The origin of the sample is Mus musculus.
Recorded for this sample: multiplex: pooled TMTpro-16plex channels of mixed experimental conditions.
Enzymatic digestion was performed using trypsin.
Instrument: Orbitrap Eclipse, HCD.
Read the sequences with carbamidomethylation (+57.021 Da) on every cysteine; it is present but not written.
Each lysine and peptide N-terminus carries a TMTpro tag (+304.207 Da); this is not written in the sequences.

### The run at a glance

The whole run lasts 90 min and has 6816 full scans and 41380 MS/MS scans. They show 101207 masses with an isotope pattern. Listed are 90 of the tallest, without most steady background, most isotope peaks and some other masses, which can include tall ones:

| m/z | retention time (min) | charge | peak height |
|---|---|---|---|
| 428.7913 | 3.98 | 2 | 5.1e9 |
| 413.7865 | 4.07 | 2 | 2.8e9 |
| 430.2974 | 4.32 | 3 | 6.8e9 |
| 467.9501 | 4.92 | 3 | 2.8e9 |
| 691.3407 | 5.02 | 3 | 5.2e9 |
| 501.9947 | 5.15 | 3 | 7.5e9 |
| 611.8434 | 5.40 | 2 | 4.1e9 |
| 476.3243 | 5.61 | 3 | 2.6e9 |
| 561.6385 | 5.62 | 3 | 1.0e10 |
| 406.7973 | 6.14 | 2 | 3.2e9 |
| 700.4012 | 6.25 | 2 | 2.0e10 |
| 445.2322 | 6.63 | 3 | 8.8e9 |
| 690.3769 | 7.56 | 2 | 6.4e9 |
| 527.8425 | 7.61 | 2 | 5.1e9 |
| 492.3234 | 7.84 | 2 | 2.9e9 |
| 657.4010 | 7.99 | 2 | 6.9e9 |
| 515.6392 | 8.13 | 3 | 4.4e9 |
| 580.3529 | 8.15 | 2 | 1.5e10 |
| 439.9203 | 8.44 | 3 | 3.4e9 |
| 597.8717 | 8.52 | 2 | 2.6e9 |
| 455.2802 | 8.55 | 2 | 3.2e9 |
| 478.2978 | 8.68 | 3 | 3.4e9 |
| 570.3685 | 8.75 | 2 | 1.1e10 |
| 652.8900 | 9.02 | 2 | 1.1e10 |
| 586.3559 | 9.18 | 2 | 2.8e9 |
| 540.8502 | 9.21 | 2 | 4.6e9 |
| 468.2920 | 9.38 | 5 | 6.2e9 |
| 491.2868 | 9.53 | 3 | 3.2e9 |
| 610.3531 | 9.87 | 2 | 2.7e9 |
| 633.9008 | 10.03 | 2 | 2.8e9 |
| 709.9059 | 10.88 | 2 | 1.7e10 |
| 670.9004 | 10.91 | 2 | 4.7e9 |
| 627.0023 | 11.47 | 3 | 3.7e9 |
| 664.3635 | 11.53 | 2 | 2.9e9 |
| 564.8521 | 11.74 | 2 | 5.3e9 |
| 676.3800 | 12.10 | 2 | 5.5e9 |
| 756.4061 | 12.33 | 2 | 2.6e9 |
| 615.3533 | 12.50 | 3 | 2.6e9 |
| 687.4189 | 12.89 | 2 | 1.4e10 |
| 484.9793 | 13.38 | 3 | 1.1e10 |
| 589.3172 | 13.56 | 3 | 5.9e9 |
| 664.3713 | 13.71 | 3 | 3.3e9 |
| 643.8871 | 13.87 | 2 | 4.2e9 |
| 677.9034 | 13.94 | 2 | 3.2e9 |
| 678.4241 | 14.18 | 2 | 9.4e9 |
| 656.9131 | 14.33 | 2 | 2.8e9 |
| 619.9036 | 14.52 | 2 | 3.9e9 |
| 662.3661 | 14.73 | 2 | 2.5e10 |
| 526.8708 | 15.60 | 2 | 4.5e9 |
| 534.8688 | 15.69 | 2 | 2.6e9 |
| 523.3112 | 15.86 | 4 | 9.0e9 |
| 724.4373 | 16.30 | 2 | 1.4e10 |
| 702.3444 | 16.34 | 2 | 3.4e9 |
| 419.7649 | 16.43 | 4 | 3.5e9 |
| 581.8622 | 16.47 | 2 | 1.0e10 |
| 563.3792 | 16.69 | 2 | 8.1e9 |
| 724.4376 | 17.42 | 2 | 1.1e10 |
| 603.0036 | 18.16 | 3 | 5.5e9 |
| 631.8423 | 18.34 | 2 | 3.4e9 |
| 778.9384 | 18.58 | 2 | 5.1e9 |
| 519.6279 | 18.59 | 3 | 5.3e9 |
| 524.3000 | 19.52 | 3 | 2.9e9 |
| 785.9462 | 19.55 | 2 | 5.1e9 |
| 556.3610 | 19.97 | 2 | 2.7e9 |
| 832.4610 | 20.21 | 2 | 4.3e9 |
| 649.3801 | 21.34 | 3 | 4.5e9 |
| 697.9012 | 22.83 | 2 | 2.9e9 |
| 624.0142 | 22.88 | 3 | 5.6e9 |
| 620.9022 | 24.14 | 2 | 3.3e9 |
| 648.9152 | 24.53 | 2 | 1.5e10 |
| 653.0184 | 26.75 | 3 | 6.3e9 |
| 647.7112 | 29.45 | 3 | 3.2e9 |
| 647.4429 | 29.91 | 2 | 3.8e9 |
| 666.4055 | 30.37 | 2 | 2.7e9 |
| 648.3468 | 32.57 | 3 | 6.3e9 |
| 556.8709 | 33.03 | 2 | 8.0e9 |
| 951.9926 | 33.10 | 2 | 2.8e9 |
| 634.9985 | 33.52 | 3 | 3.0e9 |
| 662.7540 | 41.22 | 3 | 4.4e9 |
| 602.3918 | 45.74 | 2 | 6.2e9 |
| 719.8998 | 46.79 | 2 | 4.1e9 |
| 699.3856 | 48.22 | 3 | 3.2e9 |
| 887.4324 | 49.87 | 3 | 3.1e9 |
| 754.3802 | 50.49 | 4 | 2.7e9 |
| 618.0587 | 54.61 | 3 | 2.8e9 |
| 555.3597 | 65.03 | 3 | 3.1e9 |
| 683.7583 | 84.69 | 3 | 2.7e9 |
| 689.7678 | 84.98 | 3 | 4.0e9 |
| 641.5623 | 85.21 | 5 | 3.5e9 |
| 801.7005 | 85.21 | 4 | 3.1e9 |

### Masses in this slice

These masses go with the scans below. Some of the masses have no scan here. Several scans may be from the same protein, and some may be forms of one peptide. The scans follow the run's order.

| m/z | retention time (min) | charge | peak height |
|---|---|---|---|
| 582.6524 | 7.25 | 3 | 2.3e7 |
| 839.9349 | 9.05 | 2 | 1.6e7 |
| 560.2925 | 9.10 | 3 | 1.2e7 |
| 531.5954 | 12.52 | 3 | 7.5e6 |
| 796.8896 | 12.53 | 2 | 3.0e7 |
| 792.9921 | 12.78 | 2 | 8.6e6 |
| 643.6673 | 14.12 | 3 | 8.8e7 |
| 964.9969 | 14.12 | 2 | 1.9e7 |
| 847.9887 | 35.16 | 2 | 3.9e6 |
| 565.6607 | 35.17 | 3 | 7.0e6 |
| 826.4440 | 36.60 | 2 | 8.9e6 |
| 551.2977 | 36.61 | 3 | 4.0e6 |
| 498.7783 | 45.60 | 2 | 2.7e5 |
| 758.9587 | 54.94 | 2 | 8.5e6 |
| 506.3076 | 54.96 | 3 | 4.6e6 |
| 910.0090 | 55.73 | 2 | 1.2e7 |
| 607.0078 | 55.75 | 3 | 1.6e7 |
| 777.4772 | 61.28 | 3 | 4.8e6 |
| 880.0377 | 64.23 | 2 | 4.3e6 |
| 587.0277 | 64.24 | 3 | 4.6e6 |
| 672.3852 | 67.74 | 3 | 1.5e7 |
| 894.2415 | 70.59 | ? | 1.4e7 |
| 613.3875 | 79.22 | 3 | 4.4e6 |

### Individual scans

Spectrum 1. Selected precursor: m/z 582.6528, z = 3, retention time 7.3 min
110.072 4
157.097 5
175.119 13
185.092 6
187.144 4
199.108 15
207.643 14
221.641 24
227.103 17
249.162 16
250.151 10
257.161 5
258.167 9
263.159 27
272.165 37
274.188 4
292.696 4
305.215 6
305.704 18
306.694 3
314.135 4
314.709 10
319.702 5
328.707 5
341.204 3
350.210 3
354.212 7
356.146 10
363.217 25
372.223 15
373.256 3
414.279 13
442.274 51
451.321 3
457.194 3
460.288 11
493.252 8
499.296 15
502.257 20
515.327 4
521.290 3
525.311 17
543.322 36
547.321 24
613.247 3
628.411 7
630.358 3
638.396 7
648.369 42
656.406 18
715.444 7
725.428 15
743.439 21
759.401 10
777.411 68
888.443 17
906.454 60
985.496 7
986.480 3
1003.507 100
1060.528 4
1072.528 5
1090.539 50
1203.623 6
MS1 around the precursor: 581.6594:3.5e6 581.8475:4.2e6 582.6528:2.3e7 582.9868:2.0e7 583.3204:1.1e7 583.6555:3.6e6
Fragment annotation:
| m/z | ion |
|---|---|
| 175.119 | y1 |
| 274.188 | y2 |
| 373.256 | y3 |
| 460.288 | y4 |
| 547.321 | y5 |
| 648.369 | y6 |
| 777.411 | y7 |
| 906.454 | y8 |
| 1003.507 | y9 |
| 502.257 | y9²⁺ |
| 1090.539 | y10 |
| 1203.623 | y11 |
| 442.274 | b1 |
| 221.641 | b1²⁺ |
| 543.322 | b2 |
| 272.165 | b2²⁺ |
| 656.406 | b3 |
| 328.707 | b3²⁺ |
| 743.439 | b4 |
| 372.223 | b4²⁺ |
| 257.161 | y2-NH3 |
| 630.358 | y6-H2O |
| 759.401 | y7-H2O |
| 888.443 | y8-H2O |
| 985.496 | y9-H2O |
| 986.480 | y9-NH3 |
| 493.252 | y9-H2O²⁺ |
| 1072.528 | y10-H2O |
| 525.311 | b2-H2O |
| 263.159 | b2-H2O²⁺ |
| 638.396 | b3-H2O |
| 319.702 | b3-H2O²⁺ |
| 725.428 | b4-H2O |
| 363.217 | b4-H2O²⁺ |
| 414.279 | a1 |
| 515.327 | a2 |
| 628.411 | a3 |
| 715.444 | a4 |
| 157.097 | int(SP-CO) |
| 185.092 | int(SP) |
| 199.108 | int(PE-CO) |
| 227.103 | int(PE) |
| 314.135 | int(SPE) |
| 356.146 | int(PEE) |
| 457.194 | int(PEET) |
| 110.072 | imm(H) |
| 305.215 | whole tag |
Possible sequences: {"HTLSPEETSSVVR": "almost certain, 99%"}

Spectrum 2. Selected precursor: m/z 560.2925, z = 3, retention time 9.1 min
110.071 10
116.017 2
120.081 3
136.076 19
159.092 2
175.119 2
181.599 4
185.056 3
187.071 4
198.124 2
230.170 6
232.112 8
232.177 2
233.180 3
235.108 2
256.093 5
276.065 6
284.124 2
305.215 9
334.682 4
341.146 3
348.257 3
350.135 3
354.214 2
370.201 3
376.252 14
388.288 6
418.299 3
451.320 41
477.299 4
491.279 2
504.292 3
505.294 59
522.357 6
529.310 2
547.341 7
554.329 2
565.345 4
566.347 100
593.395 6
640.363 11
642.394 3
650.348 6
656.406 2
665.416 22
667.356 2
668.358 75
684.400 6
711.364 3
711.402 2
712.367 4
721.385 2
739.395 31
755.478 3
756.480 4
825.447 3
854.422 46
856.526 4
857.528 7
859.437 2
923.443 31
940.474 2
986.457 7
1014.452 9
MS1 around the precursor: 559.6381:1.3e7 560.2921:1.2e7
Fragment annotation:
| m/z | ion |
|---|---|
| 451.320 | y1 |
| 566.347 | y2 |
| 665.416 | y3 |
| 825.447 | y4 |
| 940.474 | y5 |
| 376.252 | b1 |
| 505.294 | b2 |
| 668.358 | b3 |
| 739.395 | b4 |
| 854.422 | b5 |
| 1014.452 | b6 |
| 923.443 | y5-NH3 |
| 650.348 | b3-H2O |
| 721.385 | b4-H2O |
| 348.257 | a1 |
| 477.299 | a2 |
| 640.363 | a3 |
| 711.402 | a4 |
| 986.457 | a6 |
| 187.071 | int(AD) |
| 235.108 | int(YA) |
| 276.065 | int(DC) |
| 350.135 | int(YAD) |
| 136.076 | imm(Y) |
| 305.215 | whole tag |
Possible sequences: {"AEYADCVDK": "almost certain, 99%"}

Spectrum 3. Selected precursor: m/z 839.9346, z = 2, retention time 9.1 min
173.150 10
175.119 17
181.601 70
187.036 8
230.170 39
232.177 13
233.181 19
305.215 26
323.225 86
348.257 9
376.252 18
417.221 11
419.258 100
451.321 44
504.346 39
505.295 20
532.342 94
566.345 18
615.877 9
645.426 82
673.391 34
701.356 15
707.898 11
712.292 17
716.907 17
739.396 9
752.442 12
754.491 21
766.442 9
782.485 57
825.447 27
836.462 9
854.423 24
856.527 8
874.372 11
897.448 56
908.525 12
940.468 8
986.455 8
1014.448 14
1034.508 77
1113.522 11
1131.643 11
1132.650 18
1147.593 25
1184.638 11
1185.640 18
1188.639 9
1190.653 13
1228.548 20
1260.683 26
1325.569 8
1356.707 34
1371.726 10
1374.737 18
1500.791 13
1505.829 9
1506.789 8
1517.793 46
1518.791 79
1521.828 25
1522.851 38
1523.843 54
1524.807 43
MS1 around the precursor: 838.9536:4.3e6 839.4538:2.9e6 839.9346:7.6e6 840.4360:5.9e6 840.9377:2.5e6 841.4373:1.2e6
The same neutral mass as scan 2, at another charge and at about the same time. The peaks in common include scan 2's b2, b4, b5, b6, y1, y2, y4 and y5.
Fragment annotation:
| m/z | ion |
|---|---|
| 451.321 | y1 |
| 566.345 | y2 |
| 825.447 | y4 |
| 940.468 | y5 |
| 376.252 | b1 |
| 505.295 | b2 |
| 739.396 | b4 |
| 854.423 | b5 |
| 1014.448 | b6 |
| 1113.522 | b7 |
| 1228.548 | b8 |
| 348.257 | a1 |
| 986.455 | a6 |
| 305.215 | whole tag |
Possible sequences: {"AEYADCVDK": "highly likely, 90%"}

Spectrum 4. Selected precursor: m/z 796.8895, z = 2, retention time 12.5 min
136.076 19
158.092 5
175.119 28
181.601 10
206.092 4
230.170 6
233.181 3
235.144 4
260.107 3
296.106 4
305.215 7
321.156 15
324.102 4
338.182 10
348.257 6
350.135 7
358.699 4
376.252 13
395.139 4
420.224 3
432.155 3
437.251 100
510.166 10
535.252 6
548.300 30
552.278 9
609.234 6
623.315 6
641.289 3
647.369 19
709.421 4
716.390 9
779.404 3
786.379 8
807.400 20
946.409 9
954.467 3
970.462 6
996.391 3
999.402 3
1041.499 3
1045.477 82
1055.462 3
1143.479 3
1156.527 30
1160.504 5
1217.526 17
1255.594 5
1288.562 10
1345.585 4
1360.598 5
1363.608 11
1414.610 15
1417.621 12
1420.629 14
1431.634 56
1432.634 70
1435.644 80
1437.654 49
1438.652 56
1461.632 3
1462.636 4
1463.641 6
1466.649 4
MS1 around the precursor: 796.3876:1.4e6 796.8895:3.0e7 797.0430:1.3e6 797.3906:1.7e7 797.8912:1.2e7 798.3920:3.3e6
Fragment annotation:
| m/z | ion |
|---|---|
| 175.119 | y1 |
| 338.182 | y2 |
| 437.251 | y3 |
| 552.278 | y4 |
| 623.315 | y5 |
| 786.379 | y6 |
| 946.409 | y7 |
| 1045.477 | y8 |
| 1160.504 | y9 |
| 1217.526 | y10 |
| 376.252 | b1 |
| 548.300 | b3 |
| 647.369 | b4 |
| 807.400 | b5 |
| 970.462 | b6 |
| 1041.499 | b7 |
| 1156.527 | b8 |
| 1255.594 | b9 |
| 158.092 | y1-NH3 |
| 321.156 | y2-NH3 |
| 420.224 | y3-NH3 |
| 535.252 | y4-NH3 |
| 1143.479 | y9-NH3 |
| 348.257 | a1 |
| 779.404 | a5 |
| 260.107 | int(VC) |
| 296.106 | int(CY-CO) |
| 324.102 | int(CY) |
| 350.135 | int(YAD) |
| 395.139 | int(CYA) |
| 432.155 | int(GDVC) |
| 510.166 | int(CYAD) |
| 136.076 | imm(Y) |
| 305.215 | whole tag |
Possible sequences: {"AGDVCYADVYR": "almost certain, 99%"}

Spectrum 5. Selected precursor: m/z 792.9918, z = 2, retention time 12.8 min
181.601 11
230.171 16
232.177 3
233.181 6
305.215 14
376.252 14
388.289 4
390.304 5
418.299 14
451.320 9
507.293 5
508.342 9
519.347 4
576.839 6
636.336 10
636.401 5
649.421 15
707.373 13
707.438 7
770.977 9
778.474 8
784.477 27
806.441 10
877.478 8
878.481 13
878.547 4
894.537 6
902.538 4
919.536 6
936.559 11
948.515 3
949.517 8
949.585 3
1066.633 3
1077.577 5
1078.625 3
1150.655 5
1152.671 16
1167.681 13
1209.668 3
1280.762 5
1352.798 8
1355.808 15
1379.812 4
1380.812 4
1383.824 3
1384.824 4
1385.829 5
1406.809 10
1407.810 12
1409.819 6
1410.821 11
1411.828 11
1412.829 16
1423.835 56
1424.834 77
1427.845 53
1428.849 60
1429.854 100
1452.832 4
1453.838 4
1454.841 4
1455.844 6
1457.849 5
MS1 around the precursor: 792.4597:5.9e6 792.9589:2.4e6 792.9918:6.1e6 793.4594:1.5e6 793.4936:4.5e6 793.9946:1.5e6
Fragment annotation:
| m/z | ion |
|---|---|
| 451.320 | y1 |
| 649.421 | y3 |
| 1066.633 | y6 |
| 1167.681 | y7 |
| 418.299 | b1 |
| 519.347 | b2 |
| 936.559 | b5 |
| 902.538 | y5-NH3 |
| 1150.655 | y7-NH3 |
| 919.536 | b5-NH3 |
| 390.304 | a1 |
| 784.477 | precursor-NH3²⁺ |
| 305.215 | whole tag |
Possible sequences: {"ITFNRPTK": "highly likely, 90%"}

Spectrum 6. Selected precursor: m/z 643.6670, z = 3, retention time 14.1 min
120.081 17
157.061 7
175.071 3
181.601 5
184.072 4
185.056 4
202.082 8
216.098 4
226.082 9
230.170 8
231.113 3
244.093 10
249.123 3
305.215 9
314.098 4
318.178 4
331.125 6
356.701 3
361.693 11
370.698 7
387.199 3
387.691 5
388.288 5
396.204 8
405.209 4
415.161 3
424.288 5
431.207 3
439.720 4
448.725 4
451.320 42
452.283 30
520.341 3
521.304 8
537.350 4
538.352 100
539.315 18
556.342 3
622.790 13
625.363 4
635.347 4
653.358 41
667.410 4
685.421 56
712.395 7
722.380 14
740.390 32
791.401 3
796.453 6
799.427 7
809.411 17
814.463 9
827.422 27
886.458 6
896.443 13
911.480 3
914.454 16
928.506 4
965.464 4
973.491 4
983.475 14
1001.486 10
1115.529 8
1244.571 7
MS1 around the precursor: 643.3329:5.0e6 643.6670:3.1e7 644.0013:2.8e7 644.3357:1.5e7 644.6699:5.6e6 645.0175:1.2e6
Fragment annotation:
| m/z | ion |
|---|---|
| 451.320 | y1 |
| 538.352 | y2 |
| 685.421 | y3 |
| 814.463 | y4 |
| 928.506 | y5 |
| 452.283 | b1 |
| 539.315 | b2 |
| 653.358 | b3 |
| 740.390 | b4 |
| 827.422 | b5 |
| 914.454 | b6 |
| 1001.486 | b7 |
| 1115.529 | b8 |
| 1244.571 | b9 |
| 520.341 | y2-H2O |
| 667.410 | y3-H2O |
| 796.453 | y4-H2O |
| 911.480 | y5-NH3 |
| 521.304 | b2-H2O |
| 635.347 | b3-H2O |
| 722.380 | b4-H2O |
| 809.411 | b5-H2O |
| 896.443 | b6-H2O |
| 983.475 | b7-H2O |
| 424.288 | a1 |
| 625.363 | a3 |
| 712.395 | a4 |
| 799.427 | a5 |
| 886.458 | a6 |
| 973.491 | a7 |
| 157.061 | int(SS-H2O) |
| 175.071 | int(SS) |
| 184.072 | int(SN-H2O) |
| 202.082 | int(SN) |
| 216.098 | int(NE-CO) |
| 226.082 | int(NE-H2O) |
| 244.093 | int(NE) |
| 331.125 | int(SNE) |
| 120.081 | imm(F) |
| 305.215 | whole tag |
Possible sequences: {"FSNSSSSNEFSK": "almost certain, 99%"}

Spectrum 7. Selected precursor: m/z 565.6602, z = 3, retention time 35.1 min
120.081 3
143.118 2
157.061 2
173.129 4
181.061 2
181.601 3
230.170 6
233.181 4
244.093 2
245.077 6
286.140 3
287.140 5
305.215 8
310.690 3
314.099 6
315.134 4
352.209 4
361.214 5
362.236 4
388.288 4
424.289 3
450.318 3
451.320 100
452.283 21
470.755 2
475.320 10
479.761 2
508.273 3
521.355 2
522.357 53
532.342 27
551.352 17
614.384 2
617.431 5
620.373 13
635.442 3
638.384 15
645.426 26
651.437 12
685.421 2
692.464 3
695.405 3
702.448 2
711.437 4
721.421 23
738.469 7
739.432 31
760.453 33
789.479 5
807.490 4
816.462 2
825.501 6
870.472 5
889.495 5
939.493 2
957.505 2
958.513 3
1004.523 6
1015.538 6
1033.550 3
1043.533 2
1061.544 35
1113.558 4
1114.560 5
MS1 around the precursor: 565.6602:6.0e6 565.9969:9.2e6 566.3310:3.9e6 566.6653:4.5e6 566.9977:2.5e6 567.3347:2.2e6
Fragment annotation:
| m/z | ion |
|---|---|
| 451.320 | y1 |
| 651.437 | y3 |
| 738.469 | y4 |
| 825.501 | y5 |
| 452.283 | b1 |
| 551.352 | b2 |
| 638.384 | b3 |
| 739.432 | b4 |
| 870.472 | b5 |
| 957.505 | b6 |
| 807.490 | y5-H2O |
| 620.373 | b3-H2O |
| 721.421 | b4-H2O |
| 939.493 | b6-H2O |
| 1113.558 | b8-H2O |
| 424.289 | a1 |
| 711.437 | a4 |
| 120.081 | imm(F) |
| 305.215 | whole tag |
| 1114.560 | b8-H2O M+1 |
Possible sequences: {"FVSTMSSSIK": "almost certain, 99%"}

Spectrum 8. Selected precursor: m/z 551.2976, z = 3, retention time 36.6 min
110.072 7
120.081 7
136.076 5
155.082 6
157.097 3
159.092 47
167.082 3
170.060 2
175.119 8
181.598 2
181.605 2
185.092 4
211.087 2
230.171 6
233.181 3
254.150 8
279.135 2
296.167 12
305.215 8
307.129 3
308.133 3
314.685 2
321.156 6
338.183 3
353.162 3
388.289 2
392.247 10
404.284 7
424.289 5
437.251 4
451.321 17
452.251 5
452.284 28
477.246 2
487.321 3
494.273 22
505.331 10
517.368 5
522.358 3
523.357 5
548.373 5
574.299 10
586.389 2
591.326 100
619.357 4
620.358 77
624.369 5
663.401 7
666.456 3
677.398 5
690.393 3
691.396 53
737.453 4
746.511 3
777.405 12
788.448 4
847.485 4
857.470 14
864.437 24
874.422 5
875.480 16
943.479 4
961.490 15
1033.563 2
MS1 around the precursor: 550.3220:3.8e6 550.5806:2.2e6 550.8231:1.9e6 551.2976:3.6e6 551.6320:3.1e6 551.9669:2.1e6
Fragment annotation:
| m/z | ion |
|---|---|
| 175.119 | y1 |
| 338.183 | y2 |
| 437.251 | y3 |
| 494.273 | y4 |
| 591.326 | y5 |
| 296.167 | y5²⁺ |
| 777.405 | y6 |
| 864.437 | y7 |
| 961.490 | y8 |
| 392.247 | b1 |
| 505.331 | b2 |
| 620.358 | b3 |
| 691.396 | b4 |
| 788.448 | b5 |
| 875.480 | b6 |
| 321.156 | y2-NH3 |
| 477.246 | y4-NH3 |
| 574.299 | y5-NH3 |
| 943.479 | y8-H2O |
| 487.321 | b2-H2O |
| 857.470 | b6-H2O |
| 663.401 | a4 |
| 847.485 | a6 |
| 155.082 | int(PG) |
| 157.097 | int(GV) |
| 167.082 | int(PS-H2O) |
| 185.092 | int(PS) |
| 254.150 | int(PGV) |
| 136.076 | imm(Y) |
| 159.092 | imm(W) |
| 305.215 | whole tag |
Possible sequences: {"SLDAPSWPGVYR": "almost certain, 99%"}

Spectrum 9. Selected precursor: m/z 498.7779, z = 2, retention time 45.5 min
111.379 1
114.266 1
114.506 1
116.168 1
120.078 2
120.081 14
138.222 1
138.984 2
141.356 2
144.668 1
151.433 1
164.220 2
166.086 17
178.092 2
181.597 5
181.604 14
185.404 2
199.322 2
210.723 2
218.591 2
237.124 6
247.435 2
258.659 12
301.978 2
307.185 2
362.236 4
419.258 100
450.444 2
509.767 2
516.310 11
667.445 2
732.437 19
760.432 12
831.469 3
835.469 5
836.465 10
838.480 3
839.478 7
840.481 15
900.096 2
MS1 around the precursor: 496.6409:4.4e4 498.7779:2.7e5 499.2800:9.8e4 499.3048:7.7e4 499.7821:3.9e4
Fragment annotation:
| m/z | ion |
|---|---|
| 166.086 | y1 |
| 237.124 | y2 |
| 362.236 | b1 |
| 419.258 | b2 |
| 516.310 | b3 |
| 760.432 | b5 |
| 831.469 | b6 |
| 732.437 | a5 |
| 120.081 | imm(F) |
Possible sequences: {"GGPPFAF": "highly likely, 95%"}

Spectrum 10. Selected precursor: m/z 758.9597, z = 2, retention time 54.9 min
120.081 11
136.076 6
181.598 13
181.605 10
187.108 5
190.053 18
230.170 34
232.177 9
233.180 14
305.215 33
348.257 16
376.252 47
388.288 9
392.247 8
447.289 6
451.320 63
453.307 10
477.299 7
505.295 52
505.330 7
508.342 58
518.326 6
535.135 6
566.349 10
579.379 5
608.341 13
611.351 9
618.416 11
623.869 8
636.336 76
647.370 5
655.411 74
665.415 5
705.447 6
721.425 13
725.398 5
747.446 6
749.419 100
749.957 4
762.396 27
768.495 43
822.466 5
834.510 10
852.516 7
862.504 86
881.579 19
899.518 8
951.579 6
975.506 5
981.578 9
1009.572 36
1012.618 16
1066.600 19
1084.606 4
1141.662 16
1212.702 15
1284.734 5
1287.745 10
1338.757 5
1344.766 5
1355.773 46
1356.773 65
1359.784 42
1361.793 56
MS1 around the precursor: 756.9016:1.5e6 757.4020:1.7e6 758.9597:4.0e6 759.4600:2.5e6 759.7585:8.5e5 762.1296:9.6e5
Fragment annotation:
| m/z | ion |
|---|---|
| 451.320 | y1 |
| 508.342 | y2 |
| 655.411 | y3 |
| 768.495 | y4 |
| 881.579 | y5 |
| 1012.618 | y6 |
| 1141.662 | y7 |
| 376.252 | b1 |
| 505.295 | b2 |
| 636.336 | b3 |
| 749.419 | b4 |
| 862.504 | b5 |
| 1009.572 | b6 |
| 1066.600 | b7 |
| 348.257 | a1 |
| 477.299 | a2 |
| 608.341 | a3 |
| 721.425 | a4 |
| 834.510 | a5 |
| 981.578 | a6 |
| 749.957 | precursor-H2O²⁺ |
| 120.081 | imm(F) |
| 305.215 | whole tag |
Possible sequences: {"AEMLLFGK": "almost certain, 99%"}

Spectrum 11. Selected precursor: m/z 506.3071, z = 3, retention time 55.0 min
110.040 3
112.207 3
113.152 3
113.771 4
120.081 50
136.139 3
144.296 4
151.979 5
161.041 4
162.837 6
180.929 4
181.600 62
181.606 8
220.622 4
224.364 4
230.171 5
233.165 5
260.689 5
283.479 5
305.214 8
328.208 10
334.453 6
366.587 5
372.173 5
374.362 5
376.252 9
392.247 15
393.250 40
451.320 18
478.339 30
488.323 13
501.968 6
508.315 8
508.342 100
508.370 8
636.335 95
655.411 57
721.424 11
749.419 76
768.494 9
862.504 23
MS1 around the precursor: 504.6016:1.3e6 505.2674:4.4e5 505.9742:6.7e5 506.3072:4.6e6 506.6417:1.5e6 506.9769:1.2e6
The same neutral mass as scan 10, in a different charge state and at about the same time. Shared peaks include that scan's b1, b3, b4, b5, y1, y2, y3 and y4.
Fragment annotation:
| m/z | ion |
|---|---|
| 451.320 | y1 |
| 508.342 | y2 |
| 655.411 | y3 |
| 328.208 | y3²⁺ |
| 768.494 | y4 |
| 376.252 | b1 |
| 636.335 | b3 |
| 749.419 | b4 |
| 862.504 | b5 |
| 721.424 | a4 |
| 120.081 | imm(F) |
| 305.214 | whole tag |
Possible sequences: {"AEMLLFGK": "almost certain, 99%"}

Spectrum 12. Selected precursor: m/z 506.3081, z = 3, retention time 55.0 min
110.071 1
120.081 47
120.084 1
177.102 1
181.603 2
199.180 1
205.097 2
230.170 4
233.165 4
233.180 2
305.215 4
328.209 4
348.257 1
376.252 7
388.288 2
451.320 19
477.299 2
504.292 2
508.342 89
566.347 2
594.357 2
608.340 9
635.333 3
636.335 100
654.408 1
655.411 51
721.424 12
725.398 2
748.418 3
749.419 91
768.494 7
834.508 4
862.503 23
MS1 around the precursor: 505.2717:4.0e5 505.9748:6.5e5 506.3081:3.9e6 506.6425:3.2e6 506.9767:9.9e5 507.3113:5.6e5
The same neutral mass as scan 10, at another charge and at about the same time. Shared peaks include that scan's b1, b3, b4, b5, y1, y2, y3 and y4.
Fragment annotation:
| m/z | ion |
|---|---|
| 451.320 | y1 |
| 508.342 | y2 |
| 655.411 | y3 |
| 328.209 | y3²⁺ |
| 768.494 | y4 |
| 376.252 | b1 |
| 636.335 | b3 |
| 749.419 | b4 |
| 862.503 | b5 |
| 348.257 | a1 |
| 477.299 | a2 |
| 608.340 | a3 |
| 721.424 | a4 |
| 834.508 | a5 |
| 177.102 | int(FG-CO) |
| 205.097 | int(FG) |
| 120.081 | imm(F) |
| 305.215 | whole tag |
Possible sequences: {"AEMLLFGK": "almost certain, 99%"}

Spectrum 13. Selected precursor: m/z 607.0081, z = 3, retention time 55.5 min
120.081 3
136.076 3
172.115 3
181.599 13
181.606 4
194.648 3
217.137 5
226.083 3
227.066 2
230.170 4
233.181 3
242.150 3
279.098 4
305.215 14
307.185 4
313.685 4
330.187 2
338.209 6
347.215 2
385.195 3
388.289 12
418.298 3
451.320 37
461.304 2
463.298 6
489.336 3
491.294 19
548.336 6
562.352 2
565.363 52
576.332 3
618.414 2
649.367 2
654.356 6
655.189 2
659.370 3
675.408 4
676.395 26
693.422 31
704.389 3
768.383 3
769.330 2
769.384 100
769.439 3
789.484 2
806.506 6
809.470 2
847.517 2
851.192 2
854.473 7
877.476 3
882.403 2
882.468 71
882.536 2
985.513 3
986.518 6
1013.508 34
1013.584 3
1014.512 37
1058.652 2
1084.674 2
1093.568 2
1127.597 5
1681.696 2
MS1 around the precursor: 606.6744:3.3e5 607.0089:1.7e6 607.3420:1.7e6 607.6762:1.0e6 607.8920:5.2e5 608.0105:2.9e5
Fragment annotation:
| m/z | ion |
|---|---|
| 451.320 | y1 |
| 565.363 | y2 |
| 693.422 | y3 |
| 347.215 | y3²⁺ |
| 806.506 | y4 |
| 491.294 | b1 |
| 654.356 | b2 |
| 769.384 | b3 |
| 882.468 | b4 |
| 1013.508 | b5 |
| 548.336 | y2-NH3 |
| 675.408 | y3-H2O |
| 676.395 | y3-NH3 |
| 789.484 | y4-NH3 |
| 463.298 | a1 |
| 854.473 | a4 |
| 985.513 | a5 |
| 242.150 | int(IQ) |
| 279.098 | int(YD) |
| 136.076 | imm(Y) |
| 305.215 | whole tag |
| 1014.512 | b5 M+1 |
Possible sequences: {"WYDLMIQNK": "almost certain, 99%"}

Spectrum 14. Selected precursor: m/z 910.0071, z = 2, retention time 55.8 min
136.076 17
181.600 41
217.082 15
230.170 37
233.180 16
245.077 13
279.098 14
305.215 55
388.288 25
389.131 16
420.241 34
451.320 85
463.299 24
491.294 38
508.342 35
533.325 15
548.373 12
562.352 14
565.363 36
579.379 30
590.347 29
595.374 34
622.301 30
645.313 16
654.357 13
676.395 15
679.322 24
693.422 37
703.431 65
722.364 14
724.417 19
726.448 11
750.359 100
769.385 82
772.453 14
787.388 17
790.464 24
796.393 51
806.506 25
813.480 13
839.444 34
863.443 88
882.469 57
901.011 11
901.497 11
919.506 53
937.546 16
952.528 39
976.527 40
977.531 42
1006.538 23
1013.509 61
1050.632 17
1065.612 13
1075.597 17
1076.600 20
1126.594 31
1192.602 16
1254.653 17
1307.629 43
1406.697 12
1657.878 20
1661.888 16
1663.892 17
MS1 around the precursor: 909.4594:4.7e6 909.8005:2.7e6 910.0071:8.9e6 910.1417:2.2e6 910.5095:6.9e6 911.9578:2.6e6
Same neutral mass as scan 13, in a different charge state and at about the same time. The peaks in common include that scan's b2, b3, b4, b5, y1, y2, y3 and y4.
Fragment annotation:
| m/z | ion |
|---|---|
| 451.320 | y1 |
| 565.363 | y2 |
| 693.422 | y3 |
| 806.506 | y4 |
| 937.546 | y5 |
| 1050.632 | y6 |
| 491.294 | b1 |
| 654.357 | b2 |
| 769.385 | b3 |
| 882.469 | b4 |
| 1013.509 | b5 |
| 1126.594 | b6 |
| 1254.653 | b7 |
| 676.395 | y3-NH3 |
| 463.299 | a1 |
| 901.011 | precursor-H2O²⁺ |
| 901.497 | precursor-NH3²⁺ |
| 136.076 | imm(Y) |
| 305.215 | whole tag |
Possible sequences: {"WYDLMIQNK": "almost certain, 99%"}

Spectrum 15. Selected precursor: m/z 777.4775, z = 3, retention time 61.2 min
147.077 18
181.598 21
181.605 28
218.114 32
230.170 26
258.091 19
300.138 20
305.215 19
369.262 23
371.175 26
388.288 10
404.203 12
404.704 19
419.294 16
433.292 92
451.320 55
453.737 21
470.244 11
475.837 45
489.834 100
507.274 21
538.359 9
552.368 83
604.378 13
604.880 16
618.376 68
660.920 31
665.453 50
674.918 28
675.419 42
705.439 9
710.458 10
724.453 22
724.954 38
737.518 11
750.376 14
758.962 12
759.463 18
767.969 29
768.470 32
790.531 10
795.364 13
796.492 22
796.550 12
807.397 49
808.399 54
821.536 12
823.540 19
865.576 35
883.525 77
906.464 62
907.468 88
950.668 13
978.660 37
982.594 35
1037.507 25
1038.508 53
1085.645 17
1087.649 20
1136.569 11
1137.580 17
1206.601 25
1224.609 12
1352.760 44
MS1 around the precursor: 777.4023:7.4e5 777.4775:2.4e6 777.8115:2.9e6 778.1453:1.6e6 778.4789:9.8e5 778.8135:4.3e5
Fragment annotation:
| m/z | ion |
|---|---|
| 451.320 | y1 |
| 552.368 | y2 |
| 665.453 | y3 |
| 796.492 | y4 |
| 883.525 | y5 |
| 982.594 | y6 |
| 1352.760 | y9 |
| 737.518 | b1 |
| 369.262 | b1²⁺ |
| 865.576 | b2 |
| 433.292 | b2²⁺ |
| 978.660 | b3 |
| 489.834 | b3²⁺ |
| 538.359 | b4²⁺ |
| 618.376 | b5²⁺ |
| 674.918 | b6²⁺ |
| 724.453 | b7²⁺ |
| 767.969 | b8²⁺ |
| 758.962 | b8-H2O²⁺ |
| 950.668 | a3 |
| 258.091 | int(PC) |
| 371.175 | int(IPC) |
| 470.244 | int(PCIV) |
| 305.215 | whole tag |
| 675.419 | b6²⁺ M+1 |
| 724.954 | b7²⁺ M+1 |
| 759.463 | b8-H2O²⁺ M+1 |
| 768.470 | b8²⁺ M+1 |
Possible sequences: {"KQIPCIVSMLTK": "almost certain, 99%"}

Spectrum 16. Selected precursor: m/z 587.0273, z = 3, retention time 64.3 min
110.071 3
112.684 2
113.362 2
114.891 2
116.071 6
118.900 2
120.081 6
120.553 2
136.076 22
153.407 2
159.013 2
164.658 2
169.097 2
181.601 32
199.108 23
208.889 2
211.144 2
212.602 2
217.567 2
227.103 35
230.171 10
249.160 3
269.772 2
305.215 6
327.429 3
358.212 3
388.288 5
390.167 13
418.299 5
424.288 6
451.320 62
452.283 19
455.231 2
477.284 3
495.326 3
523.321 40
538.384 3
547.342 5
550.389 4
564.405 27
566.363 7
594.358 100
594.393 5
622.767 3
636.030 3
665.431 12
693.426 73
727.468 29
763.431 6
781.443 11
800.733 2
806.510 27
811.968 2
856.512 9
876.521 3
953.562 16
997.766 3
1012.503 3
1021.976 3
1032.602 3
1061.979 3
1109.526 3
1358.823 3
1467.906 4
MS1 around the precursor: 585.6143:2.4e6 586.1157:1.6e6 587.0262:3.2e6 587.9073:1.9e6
Fragment annotation:
| m/z | ion |
|---|---|
| 451.320 | y1 |
| 564.405 | y2 |
| 727.468 | y3 |
| 856.512 | y4 |
| 953.562 | y5 |
| 477.284 | y5²⁺ |
| 452.283 | b1 |
| 523.321 | b2 |
| 594.358 | b3 |
| 693.426 | b4 |
| 806.510 | b5 |
| 1032.602 | b7 |
| 424.288 | a1 |
| 495.326 | a2 |
| 566.363 | a3 |
| 665.431 | a4 |
| 199.108 | int(PE-CO) |
| 211.144 | int(LP) |
| 227.103 | int(PE) |
| 390.167 | int(PEY) |
| 120.081 | imm(F) |
| 136.076 | imm(Y) |
| 305.215 | whole tag |
Possible sequences: {"FAAVLPEYLK": "almost certain, 99%"}

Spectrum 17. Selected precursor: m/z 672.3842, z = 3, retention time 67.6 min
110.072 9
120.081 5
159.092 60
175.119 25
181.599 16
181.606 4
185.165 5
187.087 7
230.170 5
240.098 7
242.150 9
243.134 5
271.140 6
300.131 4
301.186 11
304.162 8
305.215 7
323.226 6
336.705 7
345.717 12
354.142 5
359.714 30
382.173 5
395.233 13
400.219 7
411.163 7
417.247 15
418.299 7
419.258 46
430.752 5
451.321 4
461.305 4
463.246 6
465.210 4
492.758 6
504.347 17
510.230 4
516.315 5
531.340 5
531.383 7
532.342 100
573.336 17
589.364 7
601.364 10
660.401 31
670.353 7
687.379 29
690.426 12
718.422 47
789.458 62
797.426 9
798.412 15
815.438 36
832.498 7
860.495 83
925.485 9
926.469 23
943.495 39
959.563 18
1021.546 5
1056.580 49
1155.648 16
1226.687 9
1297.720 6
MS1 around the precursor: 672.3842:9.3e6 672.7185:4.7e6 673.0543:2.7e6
Fragment annotation:
| m/z | ion |
|---|---|
| 175.119 | y1 |
| 304.162 | y2 |
| 417.247 | y3 |
| 516.315 | y4 |
| 573.336 | y5 |
| 687.379 | y6 |
| 815.438 | y7 |
| 943.495 | y8 |
| 1056.580 | y9 |
| 1155.648 | y10 |
| 1226.687 | y11 |
| 1297.720 | y12 |
| 419.258 | b1 |
| 532.342 | b2 |
| 718.422 | b3 |
| 789.458 | b4 |
| 860.495 | b5 |
| 959.563 | b6 |
| 400.219 | y3-NH3 |
| 670.353 | y6-NH3 |
| 797.426 | y7-H2O |
| 798.412 | y7-NH3 |
| 925.485 | y8-H2O |
| 926.469 | y8-NH3 |
| 463.246 | y8-H2O²⁺ |
| 504.347 | a2 |
| 690.426 | a3 |
| 832.498 | a5 |
| 242.150 | int(LQ) |
| 243.134 | int(LE) |
| 271.140 | int(NGV) |
| 300.131 | int(QNG) |
| 159.092 | imm(W) |
| 305.215 | whole tag |
Possible sequences: {"NLWAAVLQQNGVLER": "almost certain, 99%"}

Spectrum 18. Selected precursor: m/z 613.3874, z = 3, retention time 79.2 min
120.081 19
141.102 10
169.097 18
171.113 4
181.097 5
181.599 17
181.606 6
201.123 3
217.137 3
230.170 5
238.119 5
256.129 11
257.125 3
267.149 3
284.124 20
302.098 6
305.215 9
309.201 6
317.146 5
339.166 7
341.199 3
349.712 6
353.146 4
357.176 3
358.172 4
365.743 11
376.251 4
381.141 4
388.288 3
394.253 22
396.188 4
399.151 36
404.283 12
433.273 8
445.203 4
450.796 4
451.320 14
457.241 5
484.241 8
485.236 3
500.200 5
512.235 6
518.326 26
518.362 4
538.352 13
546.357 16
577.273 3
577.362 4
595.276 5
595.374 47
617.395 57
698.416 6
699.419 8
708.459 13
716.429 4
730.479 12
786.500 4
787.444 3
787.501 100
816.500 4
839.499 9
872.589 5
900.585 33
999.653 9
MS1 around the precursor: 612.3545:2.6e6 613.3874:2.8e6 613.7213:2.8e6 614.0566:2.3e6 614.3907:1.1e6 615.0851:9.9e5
Fragment annotation:
| m/z | ion |
|---|---|
| 451.320 | y1 |
| 617.395 | b3 |
| 730.479 | b4 |
| 787.501 | b5 |
| 900.585 | b6 |
| 872.589 | a6 |
| 305.215 | whole tag |
Possible sequences: {"IAQLGINM(+15.99)LLK": "highly likely, 95%"}

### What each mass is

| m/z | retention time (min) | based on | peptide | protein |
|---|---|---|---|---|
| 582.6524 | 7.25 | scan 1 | HTLSPEETSSVVR | Nup188 |
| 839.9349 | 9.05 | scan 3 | AEYADCVDK | Nup188 |
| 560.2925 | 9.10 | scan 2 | AEYADCVDK | Nup188 |
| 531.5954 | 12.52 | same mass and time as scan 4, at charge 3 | AGDVCYADVYR | Srsf1 |
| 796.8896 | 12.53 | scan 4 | AGDVCYADVYR | Srsf1 |
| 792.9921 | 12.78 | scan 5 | ITFNRPTK | Eci3 (or a close relative) |
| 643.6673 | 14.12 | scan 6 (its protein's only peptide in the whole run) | FSNSSSSNEFSK | FLG2 of Homo sapiens, a contaminant (rests on one peptide) |
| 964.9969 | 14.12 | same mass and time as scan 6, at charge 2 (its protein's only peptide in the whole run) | FSNSSSSNEFSK | FLG2 of Homo sapiens, a contaminant (rests on one peptide) |
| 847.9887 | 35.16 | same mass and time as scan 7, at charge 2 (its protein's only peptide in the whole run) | FVSTMSSSIK | Macroh2a1 (rests on one peptide) |
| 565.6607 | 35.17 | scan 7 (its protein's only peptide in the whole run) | FVSTMSSSIK | Macroh2a1 (rests on one peptide) |
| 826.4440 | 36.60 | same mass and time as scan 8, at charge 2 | SLDAPSWPGVYR | Nup188 |
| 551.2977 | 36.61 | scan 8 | SLDAPSWPGVYR | Nup188 |
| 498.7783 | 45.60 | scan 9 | GGPPFAF | Srsf1 |
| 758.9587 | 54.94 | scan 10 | AEMLLFGK | Eci3 (or a close relative) |
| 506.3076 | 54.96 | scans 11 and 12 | AEMLLFGK | Eci3 (or a close relative) |
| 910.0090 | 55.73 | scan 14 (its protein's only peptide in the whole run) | WYDLMIQNK | Aldh5a1 (rests on one peptide) |
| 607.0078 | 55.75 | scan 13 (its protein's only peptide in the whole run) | WYDLMIQNK | Aldh5a1 (rests on one peptide) |
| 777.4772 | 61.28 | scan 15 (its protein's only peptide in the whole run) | KQIPCIVSMLTK | Casp3 (rests on one peptide) |
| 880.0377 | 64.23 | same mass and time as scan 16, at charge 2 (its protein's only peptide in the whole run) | FAAVLPEYLK | Ncapg2 (rests on one peptide) |
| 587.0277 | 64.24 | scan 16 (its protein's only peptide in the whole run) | FAAVLPEYLK | Ncapg2 (rests on one peptide) |
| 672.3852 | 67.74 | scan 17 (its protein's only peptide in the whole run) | NLWAAVLQQNGVLER | Acox3 (rests on one peptide) |
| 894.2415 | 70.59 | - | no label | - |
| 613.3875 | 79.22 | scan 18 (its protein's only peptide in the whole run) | IAQLGINM(+15.99)LLK | Adck2 (rests on one peptide) |

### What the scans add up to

- Scans 1, 2, 3 and 8: 3 peptides of Nucleoporin NUP188 (Nup188, Q6ZQH8). These scans cover residues 156-164, 331-343 and 1387-1398 of its 1759 residues.
- Scans 4 and 9: 2 peptides of Serine/arginine-rich splicing factor 1 (Srsf1, Q6PDM2). These scans cover residues 52-58 and 144-154 of its 248 residues.
- Scans 5, 10, 11 and 12: 2 peptides of Enoyl-CoA delta isomerase 3, peroxisomal (Eci3, Q78JN3). These scans cover residues 75-82 and 218-225 of its 317 residues. Each could also come from a close relative.